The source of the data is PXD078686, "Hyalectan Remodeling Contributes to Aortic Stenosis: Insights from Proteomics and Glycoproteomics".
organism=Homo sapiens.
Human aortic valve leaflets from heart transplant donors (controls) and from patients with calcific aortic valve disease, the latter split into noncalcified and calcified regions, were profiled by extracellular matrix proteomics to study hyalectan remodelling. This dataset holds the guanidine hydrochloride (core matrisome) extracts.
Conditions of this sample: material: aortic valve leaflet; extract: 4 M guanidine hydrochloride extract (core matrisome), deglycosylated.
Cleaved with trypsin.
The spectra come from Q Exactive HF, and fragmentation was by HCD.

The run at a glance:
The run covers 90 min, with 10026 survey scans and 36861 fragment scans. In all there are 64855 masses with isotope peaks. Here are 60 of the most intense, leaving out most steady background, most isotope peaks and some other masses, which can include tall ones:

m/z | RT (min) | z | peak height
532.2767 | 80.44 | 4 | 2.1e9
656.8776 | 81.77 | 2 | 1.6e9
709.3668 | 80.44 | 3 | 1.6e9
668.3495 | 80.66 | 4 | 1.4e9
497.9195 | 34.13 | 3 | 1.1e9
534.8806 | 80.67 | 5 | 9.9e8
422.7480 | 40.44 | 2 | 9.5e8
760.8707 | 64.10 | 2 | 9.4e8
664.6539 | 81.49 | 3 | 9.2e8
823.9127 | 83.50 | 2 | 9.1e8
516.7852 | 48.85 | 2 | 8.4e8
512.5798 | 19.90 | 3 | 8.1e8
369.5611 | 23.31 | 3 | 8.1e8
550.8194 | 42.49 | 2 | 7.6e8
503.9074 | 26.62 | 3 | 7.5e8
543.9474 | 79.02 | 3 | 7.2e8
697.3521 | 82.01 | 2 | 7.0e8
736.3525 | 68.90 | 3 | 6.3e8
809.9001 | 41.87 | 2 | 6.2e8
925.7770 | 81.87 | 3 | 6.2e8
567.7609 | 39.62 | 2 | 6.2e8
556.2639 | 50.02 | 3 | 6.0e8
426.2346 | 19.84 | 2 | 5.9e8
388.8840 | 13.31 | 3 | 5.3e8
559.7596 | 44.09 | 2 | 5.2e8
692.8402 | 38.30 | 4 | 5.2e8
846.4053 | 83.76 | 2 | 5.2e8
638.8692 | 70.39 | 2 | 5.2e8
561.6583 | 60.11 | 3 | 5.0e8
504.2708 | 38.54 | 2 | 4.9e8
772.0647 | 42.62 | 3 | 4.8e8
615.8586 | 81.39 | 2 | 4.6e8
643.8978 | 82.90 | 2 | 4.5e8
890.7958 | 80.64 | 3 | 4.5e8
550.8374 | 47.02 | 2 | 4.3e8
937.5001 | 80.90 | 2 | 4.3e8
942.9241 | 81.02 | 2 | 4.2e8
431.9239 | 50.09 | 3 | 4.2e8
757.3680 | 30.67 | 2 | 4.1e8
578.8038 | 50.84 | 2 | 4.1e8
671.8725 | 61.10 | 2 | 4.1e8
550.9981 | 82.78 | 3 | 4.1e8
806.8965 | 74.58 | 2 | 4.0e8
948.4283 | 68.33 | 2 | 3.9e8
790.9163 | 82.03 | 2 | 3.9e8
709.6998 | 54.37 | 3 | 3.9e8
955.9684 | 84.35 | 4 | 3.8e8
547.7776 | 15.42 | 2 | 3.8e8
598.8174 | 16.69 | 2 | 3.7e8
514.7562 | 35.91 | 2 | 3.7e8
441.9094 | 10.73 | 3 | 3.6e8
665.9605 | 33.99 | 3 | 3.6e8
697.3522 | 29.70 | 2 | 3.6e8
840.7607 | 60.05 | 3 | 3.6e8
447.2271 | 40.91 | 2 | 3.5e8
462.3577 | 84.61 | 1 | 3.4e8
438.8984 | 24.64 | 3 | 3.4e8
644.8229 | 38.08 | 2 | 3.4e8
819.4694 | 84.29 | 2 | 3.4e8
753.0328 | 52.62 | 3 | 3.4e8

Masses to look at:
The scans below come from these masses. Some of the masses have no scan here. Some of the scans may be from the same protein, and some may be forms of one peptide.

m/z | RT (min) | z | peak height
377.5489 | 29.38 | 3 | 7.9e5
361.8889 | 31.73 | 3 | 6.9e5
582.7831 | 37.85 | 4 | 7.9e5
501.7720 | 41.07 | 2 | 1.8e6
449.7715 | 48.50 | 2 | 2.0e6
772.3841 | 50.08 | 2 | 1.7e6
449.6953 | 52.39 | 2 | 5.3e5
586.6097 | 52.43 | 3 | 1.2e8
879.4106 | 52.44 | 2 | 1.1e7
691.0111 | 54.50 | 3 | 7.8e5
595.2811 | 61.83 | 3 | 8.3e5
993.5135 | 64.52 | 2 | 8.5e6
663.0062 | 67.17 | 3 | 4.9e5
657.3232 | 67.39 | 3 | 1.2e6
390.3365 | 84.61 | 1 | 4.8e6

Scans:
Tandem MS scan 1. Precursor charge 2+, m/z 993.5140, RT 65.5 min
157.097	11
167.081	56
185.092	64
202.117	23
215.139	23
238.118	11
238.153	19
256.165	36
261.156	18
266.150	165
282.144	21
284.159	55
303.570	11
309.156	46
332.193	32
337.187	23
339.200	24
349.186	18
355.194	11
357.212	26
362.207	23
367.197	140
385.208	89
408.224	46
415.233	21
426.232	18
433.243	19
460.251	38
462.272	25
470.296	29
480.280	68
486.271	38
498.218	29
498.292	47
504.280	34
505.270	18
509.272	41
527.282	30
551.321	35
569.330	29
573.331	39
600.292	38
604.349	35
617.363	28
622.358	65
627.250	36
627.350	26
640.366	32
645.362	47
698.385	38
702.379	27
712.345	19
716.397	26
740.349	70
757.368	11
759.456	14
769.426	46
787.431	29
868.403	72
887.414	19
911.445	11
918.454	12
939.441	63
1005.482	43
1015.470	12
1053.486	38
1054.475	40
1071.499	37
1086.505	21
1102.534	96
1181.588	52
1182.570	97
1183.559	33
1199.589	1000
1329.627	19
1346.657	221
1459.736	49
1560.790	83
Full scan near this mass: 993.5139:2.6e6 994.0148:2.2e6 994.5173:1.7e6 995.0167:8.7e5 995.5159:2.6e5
Putative peptide: AAPSVTLFPPSSEELQANK 0.99
Fragment annotation:
- y2+, 261.156
- y3+, 332.193
- y4+, 460.251
- y5+, 573.331
- y6+, 702.379
- y8+, 918.454
- y9+, 1005.482
- y10+, 1102.534
- y11+, 1199.589
- y11++, 600.292
- y12+, 1346.657
- y13+, 1459.736
- y14+, 1560.790
- b5+, 426.232
- b6+, 527.282
- b7+, 640.366
- b8+, 787.431
- y11-H2O+, 1181.588
- y11-NH3+, 1182.570
- y12-NH3+, 1329.627
- b4-H2O+, 309.156
- b5-H2O+, 408.224
- b6-H2O+, 509.272
- b7-H2O+, 622.358
- b8-H2O+, 769.426
- int. PS-CO, 157.097
- int. PS-H2O, 167.081
- int. PS, 185.092
- int. TL, 215.139
- int. PSV-H2O, 266.150
- int. PPS, 282.144
- int. PSV, 284.159
- int. APSV, 355.194
- int. TLF, 362.207
- int. PSVT, 385.208
- int. PPSSE, 498.218
- int. PSVTL, 498.292
- int. PSVTLF, 645.362

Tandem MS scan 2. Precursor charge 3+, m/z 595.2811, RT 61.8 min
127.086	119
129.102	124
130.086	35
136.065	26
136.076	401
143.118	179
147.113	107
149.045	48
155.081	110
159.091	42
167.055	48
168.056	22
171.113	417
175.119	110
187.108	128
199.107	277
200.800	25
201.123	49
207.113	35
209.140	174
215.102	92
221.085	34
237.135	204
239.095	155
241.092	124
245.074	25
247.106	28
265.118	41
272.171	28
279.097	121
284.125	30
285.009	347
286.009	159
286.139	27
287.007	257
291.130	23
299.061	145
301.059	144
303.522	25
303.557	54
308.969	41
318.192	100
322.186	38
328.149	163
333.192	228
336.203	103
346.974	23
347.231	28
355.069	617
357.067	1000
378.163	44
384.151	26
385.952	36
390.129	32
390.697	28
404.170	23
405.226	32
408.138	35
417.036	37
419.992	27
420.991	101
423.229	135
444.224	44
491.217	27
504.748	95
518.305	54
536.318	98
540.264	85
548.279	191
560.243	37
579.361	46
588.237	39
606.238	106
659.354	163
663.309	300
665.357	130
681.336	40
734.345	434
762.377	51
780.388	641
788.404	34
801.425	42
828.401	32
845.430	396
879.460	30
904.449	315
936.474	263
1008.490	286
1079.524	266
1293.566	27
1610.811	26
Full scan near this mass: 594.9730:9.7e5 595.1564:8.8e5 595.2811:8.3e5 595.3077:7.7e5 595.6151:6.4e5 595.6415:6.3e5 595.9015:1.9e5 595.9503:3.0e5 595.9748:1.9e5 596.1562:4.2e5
Putative peptide: (+26.02)-TAEYDVAYGESHLFR 0.80
Fragment annotation:
- y1+, 175.119
- y2+, 322.186
- y5+, 659.354
- y6+, 788.404
- y7+, 845.430
- y8+, 1008.490
- y8++, 504.748
- y9+, 1079.524
- y9++, 540.264
- b2+, 199.107
- b3+, 328.149
- b4+, 491.217
- b5+, 606.238
- y7-NH3+, 828.401
- b5-H2O+, 588.237
- a2+, 171.113
- int. DVA, 286.139
- int. YDV, 378.163
- int. EYD-H2O, 390.129
- int. EYD, 408.138
- imm(Y), 136.076

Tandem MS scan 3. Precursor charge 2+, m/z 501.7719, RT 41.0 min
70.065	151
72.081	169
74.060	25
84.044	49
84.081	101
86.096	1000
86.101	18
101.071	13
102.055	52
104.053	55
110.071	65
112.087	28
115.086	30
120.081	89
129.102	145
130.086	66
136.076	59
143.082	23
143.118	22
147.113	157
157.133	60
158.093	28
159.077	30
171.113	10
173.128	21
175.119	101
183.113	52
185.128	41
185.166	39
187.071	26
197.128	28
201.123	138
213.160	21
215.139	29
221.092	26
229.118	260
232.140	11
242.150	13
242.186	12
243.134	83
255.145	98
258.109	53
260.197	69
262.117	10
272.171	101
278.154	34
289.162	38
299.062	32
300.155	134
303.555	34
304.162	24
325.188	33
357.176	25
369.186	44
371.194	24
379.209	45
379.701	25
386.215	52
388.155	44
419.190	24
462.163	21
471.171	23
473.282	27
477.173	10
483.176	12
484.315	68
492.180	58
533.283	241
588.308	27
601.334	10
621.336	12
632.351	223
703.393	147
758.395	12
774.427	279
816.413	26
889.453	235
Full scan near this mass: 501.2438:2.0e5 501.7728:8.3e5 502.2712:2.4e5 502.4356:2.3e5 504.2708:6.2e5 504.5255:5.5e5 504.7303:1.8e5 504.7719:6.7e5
Putative peptide: IDAAVFNPR 0.99
Fragment annotation:
- y1+, 175.119
- y2+, 272.171
- y3+, 386.215
- y4+, 533.283
- y5+, 632.351
- y6+, 703.393
- y7+, 774.427
- y8+, 889.453
- b2+, 229.118
- b3+, 300.155
- b4+, 371.194
- y1-NH3+, 158.093
- y2-NH3+, 255.145
- y3-NH3+, 369.186
- a2+, 201.123
- int. AA-CO, 115.086
- int. AA, 143.082
- int. AV-CO, 143.118
- int. DA-CO, 159.077
- int. AV, 171.113
- int. DA, 187.071
- int. AAV, 242.150
- int. DAA, 258.109
- int. FN, 262.117
- int. DAAV, 357.176
- imm(P), 70.065
- imm(V), 72.081
- imm(L/I), 86.096
- imm(R-NH3), 112.087
- imm(F), 120.081

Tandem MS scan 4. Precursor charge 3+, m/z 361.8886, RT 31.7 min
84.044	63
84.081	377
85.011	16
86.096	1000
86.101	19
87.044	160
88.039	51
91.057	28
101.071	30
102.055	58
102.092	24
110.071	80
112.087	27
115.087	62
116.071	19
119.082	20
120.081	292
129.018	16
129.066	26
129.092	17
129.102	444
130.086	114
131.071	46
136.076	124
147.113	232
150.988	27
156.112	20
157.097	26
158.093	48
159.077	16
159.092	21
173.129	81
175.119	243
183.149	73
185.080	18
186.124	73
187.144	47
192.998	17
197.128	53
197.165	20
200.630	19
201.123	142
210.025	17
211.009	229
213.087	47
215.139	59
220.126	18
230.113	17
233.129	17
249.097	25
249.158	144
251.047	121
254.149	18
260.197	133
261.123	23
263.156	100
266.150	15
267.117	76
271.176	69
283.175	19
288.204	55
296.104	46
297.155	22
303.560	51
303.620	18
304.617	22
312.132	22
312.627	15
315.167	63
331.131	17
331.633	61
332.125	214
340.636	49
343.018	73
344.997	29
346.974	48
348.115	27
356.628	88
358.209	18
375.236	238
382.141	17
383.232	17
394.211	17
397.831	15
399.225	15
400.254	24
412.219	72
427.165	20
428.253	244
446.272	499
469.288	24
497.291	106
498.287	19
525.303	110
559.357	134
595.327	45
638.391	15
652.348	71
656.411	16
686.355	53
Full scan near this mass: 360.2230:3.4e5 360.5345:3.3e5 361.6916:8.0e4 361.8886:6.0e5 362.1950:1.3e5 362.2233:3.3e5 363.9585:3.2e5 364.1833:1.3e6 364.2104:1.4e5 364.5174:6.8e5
Putative peptide: GKEIPLASLR 0.99
Fragment annotation:
- y1+, 175.119
- y2+, 288.204
- y3+, 375.236
- y4+, 446.272
- y5+, 559.357
- y6+, 656.411
- b2+, 186.124
- b3+, 315.167
- b4+, 428.253
- b5+, 525.303
- b5++, 263.156
- b6+, 638.391
- y1-NH3+, 158.093
- y2-NH3+, 271.176
- y3-NH3+, 358.209
- b3-H2O+, 297.155
- b5-H2O++, 254.149
- a4+, 400.254
- imm(E-H2O), 84.044
- imm(K-NH3), 84.081
- imm(L/I), 86.096
- imm(E), 102.055
- imm(R-NH3), 112.087

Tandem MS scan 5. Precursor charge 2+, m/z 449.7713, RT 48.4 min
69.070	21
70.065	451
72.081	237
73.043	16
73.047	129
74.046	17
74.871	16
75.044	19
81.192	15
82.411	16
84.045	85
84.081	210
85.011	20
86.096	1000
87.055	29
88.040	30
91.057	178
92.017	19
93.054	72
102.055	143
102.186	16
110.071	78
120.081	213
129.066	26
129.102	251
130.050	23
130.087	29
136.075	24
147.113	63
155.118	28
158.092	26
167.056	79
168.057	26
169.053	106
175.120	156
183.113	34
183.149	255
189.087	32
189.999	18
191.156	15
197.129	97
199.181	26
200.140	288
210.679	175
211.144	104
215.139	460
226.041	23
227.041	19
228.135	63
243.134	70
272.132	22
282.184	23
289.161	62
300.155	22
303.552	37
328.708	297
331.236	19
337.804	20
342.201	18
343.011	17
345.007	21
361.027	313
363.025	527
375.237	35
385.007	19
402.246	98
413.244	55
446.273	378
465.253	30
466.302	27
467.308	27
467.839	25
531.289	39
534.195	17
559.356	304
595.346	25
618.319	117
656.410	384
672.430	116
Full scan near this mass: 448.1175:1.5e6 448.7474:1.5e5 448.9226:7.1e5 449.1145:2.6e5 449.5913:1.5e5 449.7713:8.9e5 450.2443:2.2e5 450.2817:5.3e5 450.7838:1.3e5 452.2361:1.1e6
Compared with scan 4, the neutral mass is about 185.12 Da lighter. Recurring here: scan 4's y1+, y3+, y4+, y5+ and y6+. Shifted by that mass: scan 4's b4+ to 243.134 (b2+ here).
Putative peptide: EIPLASLR 0.95
Fragment annotation:
- y1+, 175.120
- y3+, 375.237
- y4+, 446.273
- y5+, 559.356
- y6+, 656.410
- y6++, 328.708
- b2+, 243.134
- y1-NH3+, 158.092
- a1+, 102.055
- a2+, 215.139
- int. IP-CO, 183.149
- int. IP, 211.144
- int. PLA, 282.184
- imm(P), 70.065
- imm(E-H2O), 84.045
- imm(L/I), 86.096

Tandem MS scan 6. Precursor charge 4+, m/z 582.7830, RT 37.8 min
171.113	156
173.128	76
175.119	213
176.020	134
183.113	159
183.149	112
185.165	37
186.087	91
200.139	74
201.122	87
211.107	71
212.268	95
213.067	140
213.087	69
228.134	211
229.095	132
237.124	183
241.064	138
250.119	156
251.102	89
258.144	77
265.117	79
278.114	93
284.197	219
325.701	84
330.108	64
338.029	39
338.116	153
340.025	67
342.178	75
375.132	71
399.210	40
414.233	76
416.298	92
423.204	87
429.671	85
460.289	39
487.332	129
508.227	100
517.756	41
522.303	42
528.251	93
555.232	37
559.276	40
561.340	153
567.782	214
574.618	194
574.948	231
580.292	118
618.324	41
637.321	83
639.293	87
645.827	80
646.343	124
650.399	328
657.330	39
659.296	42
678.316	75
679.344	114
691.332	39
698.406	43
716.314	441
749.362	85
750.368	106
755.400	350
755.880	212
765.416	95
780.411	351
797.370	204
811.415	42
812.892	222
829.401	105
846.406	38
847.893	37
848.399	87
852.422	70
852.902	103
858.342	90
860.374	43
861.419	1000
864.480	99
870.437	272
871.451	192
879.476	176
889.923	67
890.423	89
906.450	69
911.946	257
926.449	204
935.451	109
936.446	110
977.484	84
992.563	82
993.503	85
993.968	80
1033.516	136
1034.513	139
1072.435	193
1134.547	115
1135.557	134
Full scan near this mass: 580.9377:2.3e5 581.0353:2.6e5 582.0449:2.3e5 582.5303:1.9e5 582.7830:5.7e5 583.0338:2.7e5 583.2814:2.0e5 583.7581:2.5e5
Putative peptide: INNYTPDMNREDVDYAIRK isolated at M+1 0.99
Fragment annotation:
- y3+, 416.298
- y4+, 487.332
- y5+, 650.399
- y5++, 325.701
- y6+, 765.416
- y7+, 864.480
- y13++, 812.892
- y14++, 861.419
- y14+++, 574.618
- y15++, 911.946
- b2+, 228.134
- b3+, 342.178
- y14-H2O++, 852.422
- y14-NH3++, 852.902
- b2-NH3+, 211.107
- a2+, 200.139
- y14+++ isotope, 574.948

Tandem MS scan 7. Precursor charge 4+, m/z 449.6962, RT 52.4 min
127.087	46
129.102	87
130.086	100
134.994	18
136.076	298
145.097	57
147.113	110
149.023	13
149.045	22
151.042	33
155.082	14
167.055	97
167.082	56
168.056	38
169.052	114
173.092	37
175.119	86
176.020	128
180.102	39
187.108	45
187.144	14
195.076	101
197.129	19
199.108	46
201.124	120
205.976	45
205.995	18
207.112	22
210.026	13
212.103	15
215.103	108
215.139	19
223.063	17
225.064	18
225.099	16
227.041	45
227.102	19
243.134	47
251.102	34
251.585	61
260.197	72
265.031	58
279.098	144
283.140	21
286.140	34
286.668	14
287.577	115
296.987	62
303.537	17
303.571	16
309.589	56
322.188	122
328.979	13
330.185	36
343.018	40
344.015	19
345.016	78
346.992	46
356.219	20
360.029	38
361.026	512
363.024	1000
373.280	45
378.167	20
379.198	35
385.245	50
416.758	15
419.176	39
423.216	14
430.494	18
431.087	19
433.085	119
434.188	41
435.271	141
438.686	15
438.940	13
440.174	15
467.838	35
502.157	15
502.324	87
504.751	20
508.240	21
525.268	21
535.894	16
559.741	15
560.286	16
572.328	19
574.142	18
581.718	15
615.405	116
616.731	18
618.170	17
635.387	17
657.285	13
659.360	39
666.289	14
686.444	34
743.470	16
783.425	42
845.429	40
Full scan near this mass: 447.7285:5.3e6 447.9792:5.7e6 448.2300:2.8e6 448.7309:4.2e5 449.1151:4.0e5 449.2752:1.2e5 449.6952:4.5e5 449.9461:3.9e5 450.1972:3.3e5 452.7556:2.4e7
Putative peptide: TAEYDVAYGESHLFR + a calcium ion in place of two protons (+37.947 Da) (site open) 0.75
Fragment annotation:
- y1+, 175.119
- y2+, 322.188
- y3+, 435.271
- y4+, 572.328
- y4++, 286.668
- y5+, 659.360
- y5++, 330.185
- y7+, 845.429
- y7++, 423.216
- y8++, 504.751
- y11++, 666.289
- b2+, 173.092
- b5+, 618.170
- y11-H2O++, 657.285
- b2-H2O+, 155.082
- a2+, 145.097
- imm(Y), 136.076

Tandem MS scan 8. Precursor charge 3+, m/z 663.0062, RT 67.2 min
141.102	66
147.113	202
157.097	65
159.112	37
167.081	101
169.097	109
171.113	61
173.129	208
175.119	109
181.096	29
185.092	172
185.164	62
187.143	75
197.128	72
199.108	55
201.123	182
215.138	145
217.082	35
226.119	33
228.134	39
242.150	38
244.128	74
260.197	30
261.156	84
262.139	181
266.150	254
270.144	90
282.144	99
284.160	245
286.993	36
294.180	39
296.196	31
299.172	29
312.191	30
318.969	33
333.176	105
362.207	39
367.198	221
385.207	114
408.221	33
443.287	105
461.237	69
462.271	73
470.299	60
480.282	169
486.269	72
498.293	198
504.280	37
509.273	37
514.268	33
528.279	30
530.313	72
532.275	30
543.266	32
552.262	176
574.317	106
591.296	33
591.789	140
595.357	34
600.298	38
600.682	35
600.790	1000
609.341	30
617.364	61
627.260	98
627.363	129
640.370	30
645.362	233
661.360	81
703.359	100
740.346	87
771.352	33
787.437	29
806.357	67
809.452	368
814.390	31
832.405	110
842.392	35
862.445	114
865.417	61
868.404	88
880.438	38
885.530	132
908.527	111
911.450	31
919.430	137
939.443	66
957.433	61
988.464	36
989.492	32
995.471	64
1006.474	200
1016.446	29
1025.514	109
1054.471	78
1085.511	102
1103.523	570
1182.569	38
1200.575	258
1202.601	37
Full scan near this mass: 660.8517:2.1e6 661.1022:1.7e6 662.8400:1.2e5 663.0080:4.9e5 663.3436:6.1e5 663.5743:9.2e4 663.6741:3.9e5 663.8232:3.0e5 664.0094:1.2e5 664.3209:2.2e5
Compared with scan 1, this peptide measures about 0.98 Da heavier. The peaks in common include scan 1's b7+ and b8+. Shifted by that mass: that scan's y2+ to 262.139, y3+ to 333.176, y4+ to 461.237, y5+ to 574.317, y6+ to 703.359.
Putative peptide: AAPSVTLFPPSSEELQAN(+0.98)K 0.95
Fragment annotation:
- y1+, 147.113
- y2+, 262.139
- y3+, 333.176
- y4+, 461.237
- y5+, 574.317
- y6+, 703.359
- y7+, 832.405
- y8+, 919.430
- y9+, 1006.474
- y10+, 1103.523
- y10++, 552.262
- y11+, 1200.575
- y11++, 600.790
- b7+, 640.370
- b8+, 787.437
- y2-H2O+, 244.128
- y7-H2O+, 814.390
- y9-H2O+, 988.464
- y10-H2O+, 1085.511
- y10-H2O++, 543.266
- y11-H2O+, 1182.569
- y11-H2O++, 591.789
- b5-H2O+, 408.221
- b6-H2O+, 509.273
- int. PSV-H2O, 266.150
- int. PPS, 282.144
- int. PSV, 284.160
- int. TLF, 362.207
- int. PSVT, 385.207
- int. PSVTL, 498.293
- int. PPSSEE, 627.260
- int. PSVTLF, 645.362

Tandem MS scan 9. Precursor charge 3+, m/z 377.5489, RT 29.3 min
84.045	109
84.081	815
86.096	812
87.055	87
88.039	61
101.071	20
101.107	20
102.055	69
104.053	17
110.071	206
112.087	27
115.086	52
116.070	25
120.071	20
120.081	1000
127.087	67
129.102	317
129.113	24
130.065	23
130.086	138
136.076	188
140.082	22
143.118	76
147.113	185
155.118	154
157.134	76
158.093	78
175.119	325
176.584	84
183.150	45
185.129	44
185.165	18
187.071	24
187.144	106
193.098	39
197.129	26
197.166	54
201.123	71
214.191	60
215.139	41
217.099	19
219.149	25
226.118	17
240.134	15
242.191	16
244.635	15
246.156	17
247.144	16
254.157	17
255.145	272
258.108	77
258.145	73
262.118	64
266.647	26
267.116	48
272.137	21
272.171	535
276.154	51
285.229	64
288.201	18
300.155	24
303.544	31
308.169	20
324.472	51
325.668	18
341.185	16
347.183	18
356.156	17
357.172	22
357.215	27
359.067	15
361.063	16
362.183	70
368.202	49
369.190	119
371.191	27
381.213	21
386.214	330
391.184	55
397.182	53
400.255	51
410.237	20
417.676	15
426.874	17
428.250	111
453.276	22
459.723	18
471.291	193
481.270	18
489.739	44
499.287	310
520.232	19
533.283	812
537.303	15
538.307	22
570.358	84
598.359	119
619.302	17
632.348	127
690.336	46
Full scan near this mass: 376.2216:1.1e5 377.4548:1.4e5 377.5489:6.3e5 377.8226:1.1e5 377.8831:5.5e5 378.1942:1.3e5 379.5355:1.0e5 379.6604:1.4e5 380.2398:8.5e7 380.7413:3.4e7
Compared with scan 3, the neutral mass is about 128.10 Da heavier. Shared peaks include scan 3's y1+, y2+, y3+, y4+ and y5+. Moved by the same mass: scan 3's b2+ to 357.215 (b3+ here), b3+ to 428.250 (b4+ here), b4+ to 499.287 (b5+ here).
Putative peptide: KIDAAVFNPR 0.99
Fragment annotation:
- y1+, 175.119
- y2+, 272.171
- y3+, 386.214
- y4+, 533.283
- y5+, 632.348
- b3+, 357.215
- b4+, 428.250
- b5+, 499.287
- b6+, 598.359
- y1-NH3+, 158.093
- y2-NH3+, 255.145
- y3-H2O+, 368.202
- y3-NH3+, 369.190
- y5-NH3++, 308.169
- b4-H2O+, 410.237
- a1+, 101.107
- a2+, 214.191
- a4+, 400.255
- a5+, 471.291
- a6+, 570.358
- int. DA, 187.071
- int. VF-CO, 219.149
- int. VF, 247.144
- int. DAA, 258.108
- int. FN, 262.118
- int. IDA, 300.155
- int. IDAA, 371.191
- imm(K-NH3), 84.081
- imm(L/I), 86.096
- imm(N), 87.055
- imm(D), 88.039
- imm(R-NH3), 112.087
- imm(F), 120.081
- imm(R), 129.113

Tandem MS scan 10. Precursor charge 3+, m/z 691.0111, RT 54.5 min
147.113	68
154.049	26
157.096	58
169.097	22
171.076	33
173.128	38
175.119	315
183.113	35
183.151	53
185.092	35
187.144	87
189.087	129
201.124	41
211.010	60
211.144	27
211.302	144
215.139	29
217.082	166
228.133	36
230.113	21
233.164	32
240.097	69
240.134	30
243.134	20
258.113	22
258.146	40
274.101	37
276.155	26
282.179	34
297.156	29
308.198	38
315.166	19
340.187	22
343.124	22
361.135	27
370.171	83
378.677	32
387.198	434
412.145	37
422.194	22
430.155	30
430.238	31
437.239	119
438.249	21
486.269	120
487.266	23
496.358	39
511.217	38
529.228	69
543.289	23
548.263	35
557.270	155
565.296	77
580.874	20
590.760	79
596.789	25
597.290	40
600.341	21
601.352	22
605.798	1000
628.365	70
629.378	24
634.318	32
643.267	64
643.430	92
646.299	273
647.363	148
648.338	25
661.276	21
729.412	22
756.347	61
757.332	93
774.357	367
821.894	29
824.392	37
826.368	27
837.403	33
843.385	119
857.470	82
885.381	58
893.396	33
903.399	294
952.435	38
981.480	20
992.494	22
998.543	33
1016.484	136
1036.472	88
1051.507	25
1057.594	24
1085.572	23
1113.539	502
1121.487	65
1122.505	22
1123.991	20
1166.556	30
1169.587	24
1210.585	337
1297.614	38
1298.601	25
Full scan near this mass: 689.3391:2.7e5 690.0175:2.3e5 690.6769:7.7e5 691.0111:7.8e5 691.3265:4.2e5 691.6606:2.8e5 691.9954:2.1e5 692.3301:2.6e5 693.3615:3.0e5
Putative peptide: unknown

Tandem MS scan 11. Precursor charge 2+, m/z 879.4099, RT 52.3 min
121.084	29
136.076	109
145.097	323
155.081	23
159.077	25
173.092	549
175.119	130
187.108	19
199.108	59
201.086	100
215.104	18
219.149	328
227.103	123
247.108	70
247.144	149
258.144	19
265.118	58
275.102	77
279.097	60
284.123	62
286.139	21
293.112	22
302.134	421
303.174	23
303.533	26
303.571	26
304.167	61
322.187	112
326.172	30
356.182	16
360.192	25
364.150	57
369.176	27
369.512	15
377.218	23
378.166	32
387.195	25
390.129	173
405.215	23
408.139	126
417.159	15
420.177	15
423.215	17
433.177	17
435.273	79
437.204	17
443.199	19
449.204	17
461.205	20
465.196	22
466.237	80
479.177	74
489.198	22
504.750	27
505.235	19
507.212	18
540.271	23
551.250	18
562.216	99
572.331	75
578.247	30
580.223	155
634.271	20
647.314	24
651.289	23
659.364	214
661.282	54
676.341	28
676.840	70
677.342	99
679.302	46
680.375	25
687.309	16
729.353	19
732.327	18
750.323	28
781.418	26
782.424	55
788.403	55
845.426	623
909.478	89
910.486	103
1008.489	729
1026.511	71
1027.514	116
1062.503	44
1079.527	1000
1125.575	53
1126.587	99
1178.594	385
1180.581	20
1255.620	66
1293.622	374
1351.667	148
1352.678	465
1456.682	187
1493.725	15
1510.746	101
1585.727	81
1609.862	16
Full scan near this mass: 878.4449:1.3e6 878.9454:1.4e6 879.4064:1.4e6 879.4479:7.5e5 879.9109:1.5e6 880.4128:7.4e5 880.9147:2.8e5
Putative peptide: TAEYDVAYGESHLFR 0.99
Fragment annotation:
- y1+, 175.119
- y2+, 322.187
- y3+, 435.273
- y4+, 572.331
- y5+, 659.364
- y6+, 788.403
- y7+, 845.426
- y7++, 423.215
- y8+, 1008.489
- y8++, 504.750
- y9+, 1079.527
- y9++, 540.271
- y10+, 1178.594
- y11+, 1293.622
- y11++, 647.314
- y12+, 1456.682
- y13+, 1585.727
- b2+, 173.092
- b3+, 302.134
- b4+, 465.196
- b5+, 580.223
- b7+, 750.323
- y9-NH3+, 1062.503
- b2-H2O+, 155.081
- b3-H2O+, 284.123
- b5-H2O+, 562.216
- b6-H2O+, 661.282
- a2+, 145.097
- a4+, 437.204
- int. DV-CO, 187.108
- int. AE, 201.086
- int. DV, 215.104
- int. EY-CO, 265.118
- int. EY-H2O, 275.102
- int. YD, 279.097
- int. DVA, 286.139
- int. EY, 293.112
- int. AEY, 364.150
- int. YDV, 378.166
- int. EYD-H2O, 390.129
- int. EYD, 408.139
- int. YDVA, 449.204
- int. AEYD, 479.177
- int. EYDV, 507.212
- imm(Y), 136.076

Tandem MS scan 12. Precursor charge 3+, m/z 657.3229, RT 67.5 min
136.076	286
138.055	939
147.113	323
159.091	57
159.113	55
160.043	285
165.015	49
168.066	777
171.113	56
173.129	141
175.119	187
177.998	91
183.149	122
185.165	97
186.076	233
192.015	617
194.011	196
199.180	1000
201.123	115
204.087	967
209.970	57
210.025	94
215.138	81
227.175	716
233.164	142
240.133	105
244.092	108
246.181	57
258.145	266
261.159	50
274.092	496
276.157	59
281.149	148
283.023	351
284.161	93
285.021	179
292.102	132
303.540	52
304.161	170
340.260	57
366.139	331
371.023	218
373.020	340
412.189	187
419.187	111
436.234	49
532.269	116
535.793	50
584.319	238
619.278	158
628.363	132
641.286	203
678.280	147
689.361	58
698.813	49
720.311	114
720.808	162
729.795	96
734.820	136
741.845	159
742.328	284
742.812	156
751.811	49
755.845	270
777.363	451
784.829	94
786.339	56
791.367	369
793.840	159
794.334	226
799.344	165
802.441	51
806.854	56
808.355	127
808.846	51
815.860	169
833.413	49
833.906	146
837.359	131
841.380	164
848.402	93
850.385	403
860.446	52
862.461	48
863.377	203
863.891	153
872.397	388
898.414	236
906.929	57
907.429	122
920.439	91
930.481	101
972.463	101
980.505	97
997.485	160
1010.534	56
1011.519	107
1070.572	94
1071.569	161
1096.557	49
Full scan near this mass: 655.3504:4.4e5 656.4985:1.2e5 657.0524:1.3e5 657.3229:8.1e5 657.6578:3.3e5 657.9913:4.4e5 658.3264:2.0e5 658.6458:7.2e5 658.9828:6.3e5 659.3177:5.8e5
Putative peptide: LLLFSDGNSQGATPAAIEK with a calcium ion in place of two protons (+37.947 Da); the site is not settled 0.40
Fragment annotation:
- y1+, 147.113
- y2+, 276.157
- y6+, 628.363
- y14++, 698.813
- y15++, 742.328
- y16++, 815.860
- y17++, 872.397
- b2+, 227.175
- b3+, 340.260
- b8+, 898.414
- y2-H2O+, 258.145
- y16-H2O++, 806.854
- y17-H2O++, 863.377
- y17-NH3++, 863.891
- y18-NH3++, 920.439
- a2+, 199.180
- int. PAA, 240.133

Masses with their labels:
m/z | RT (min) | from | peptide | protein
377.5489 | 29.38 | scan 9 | KIDAAVFNPR | MMP12
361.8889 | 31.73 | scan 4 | GKEIPLASLR | COL8A1
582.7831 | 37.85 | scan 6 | INNYTPDMNREDVDYAIRK isolated at M+1 | MMP12
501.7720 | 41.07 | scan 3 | IDAAVFNPR | MMP12
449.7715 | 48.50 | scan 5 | EIPLASLR | COL8A1
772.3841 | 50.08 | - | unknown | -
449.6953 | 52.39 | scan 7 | TAEYDVAYGESHLFR + a calcium ion in place of two protons (+37.947 Da) (site open) (uncertain) | COL6A1, if the peptide is right
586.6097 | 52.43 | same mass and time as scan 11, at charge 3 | TAEYDVAYGESHLFR | COL6A1
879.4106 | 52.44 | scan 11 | TAEYDVAYGESHLFR | COL6A1
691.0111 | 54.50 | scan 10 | unknown | -
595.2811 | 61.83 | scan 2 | (+26.02)-TAEYDVAYGESHLFR (uncertain) | COL6A1, if the peptide is right
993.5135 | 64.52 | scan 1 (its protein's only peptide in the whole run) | AAPSVTLFPPSSEELQANK | IGLC2 (or a close relative) (rests on one peptide)
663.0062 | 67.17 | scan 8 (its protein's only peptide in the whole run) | AAPSVTLFPPSSEELQAN(+0.98)K | IGLC2 (or a close relative) (rests on one peptide)
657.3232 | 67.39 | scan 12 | LLLFSDGNSQGATPAAIEK with a calcium ion in place of two protons (+37.947 Da) (unlocalised) (only a guess) | COL6A1, if the peptide is right
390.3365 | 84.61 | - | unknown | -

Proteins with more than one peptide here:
- Scans 3, 6 and 9: 3 peptides of Macrophage metalloelastase (MMP12, P39900). These scans cover residues 118-136 and 379-388 of its 470 residues.
- Scans 4 and 5: 2 peptides of Collagen alpha-1(VIII) chain (COL8A1, P27658). These scans cover residues 108-117 of its 744 residues.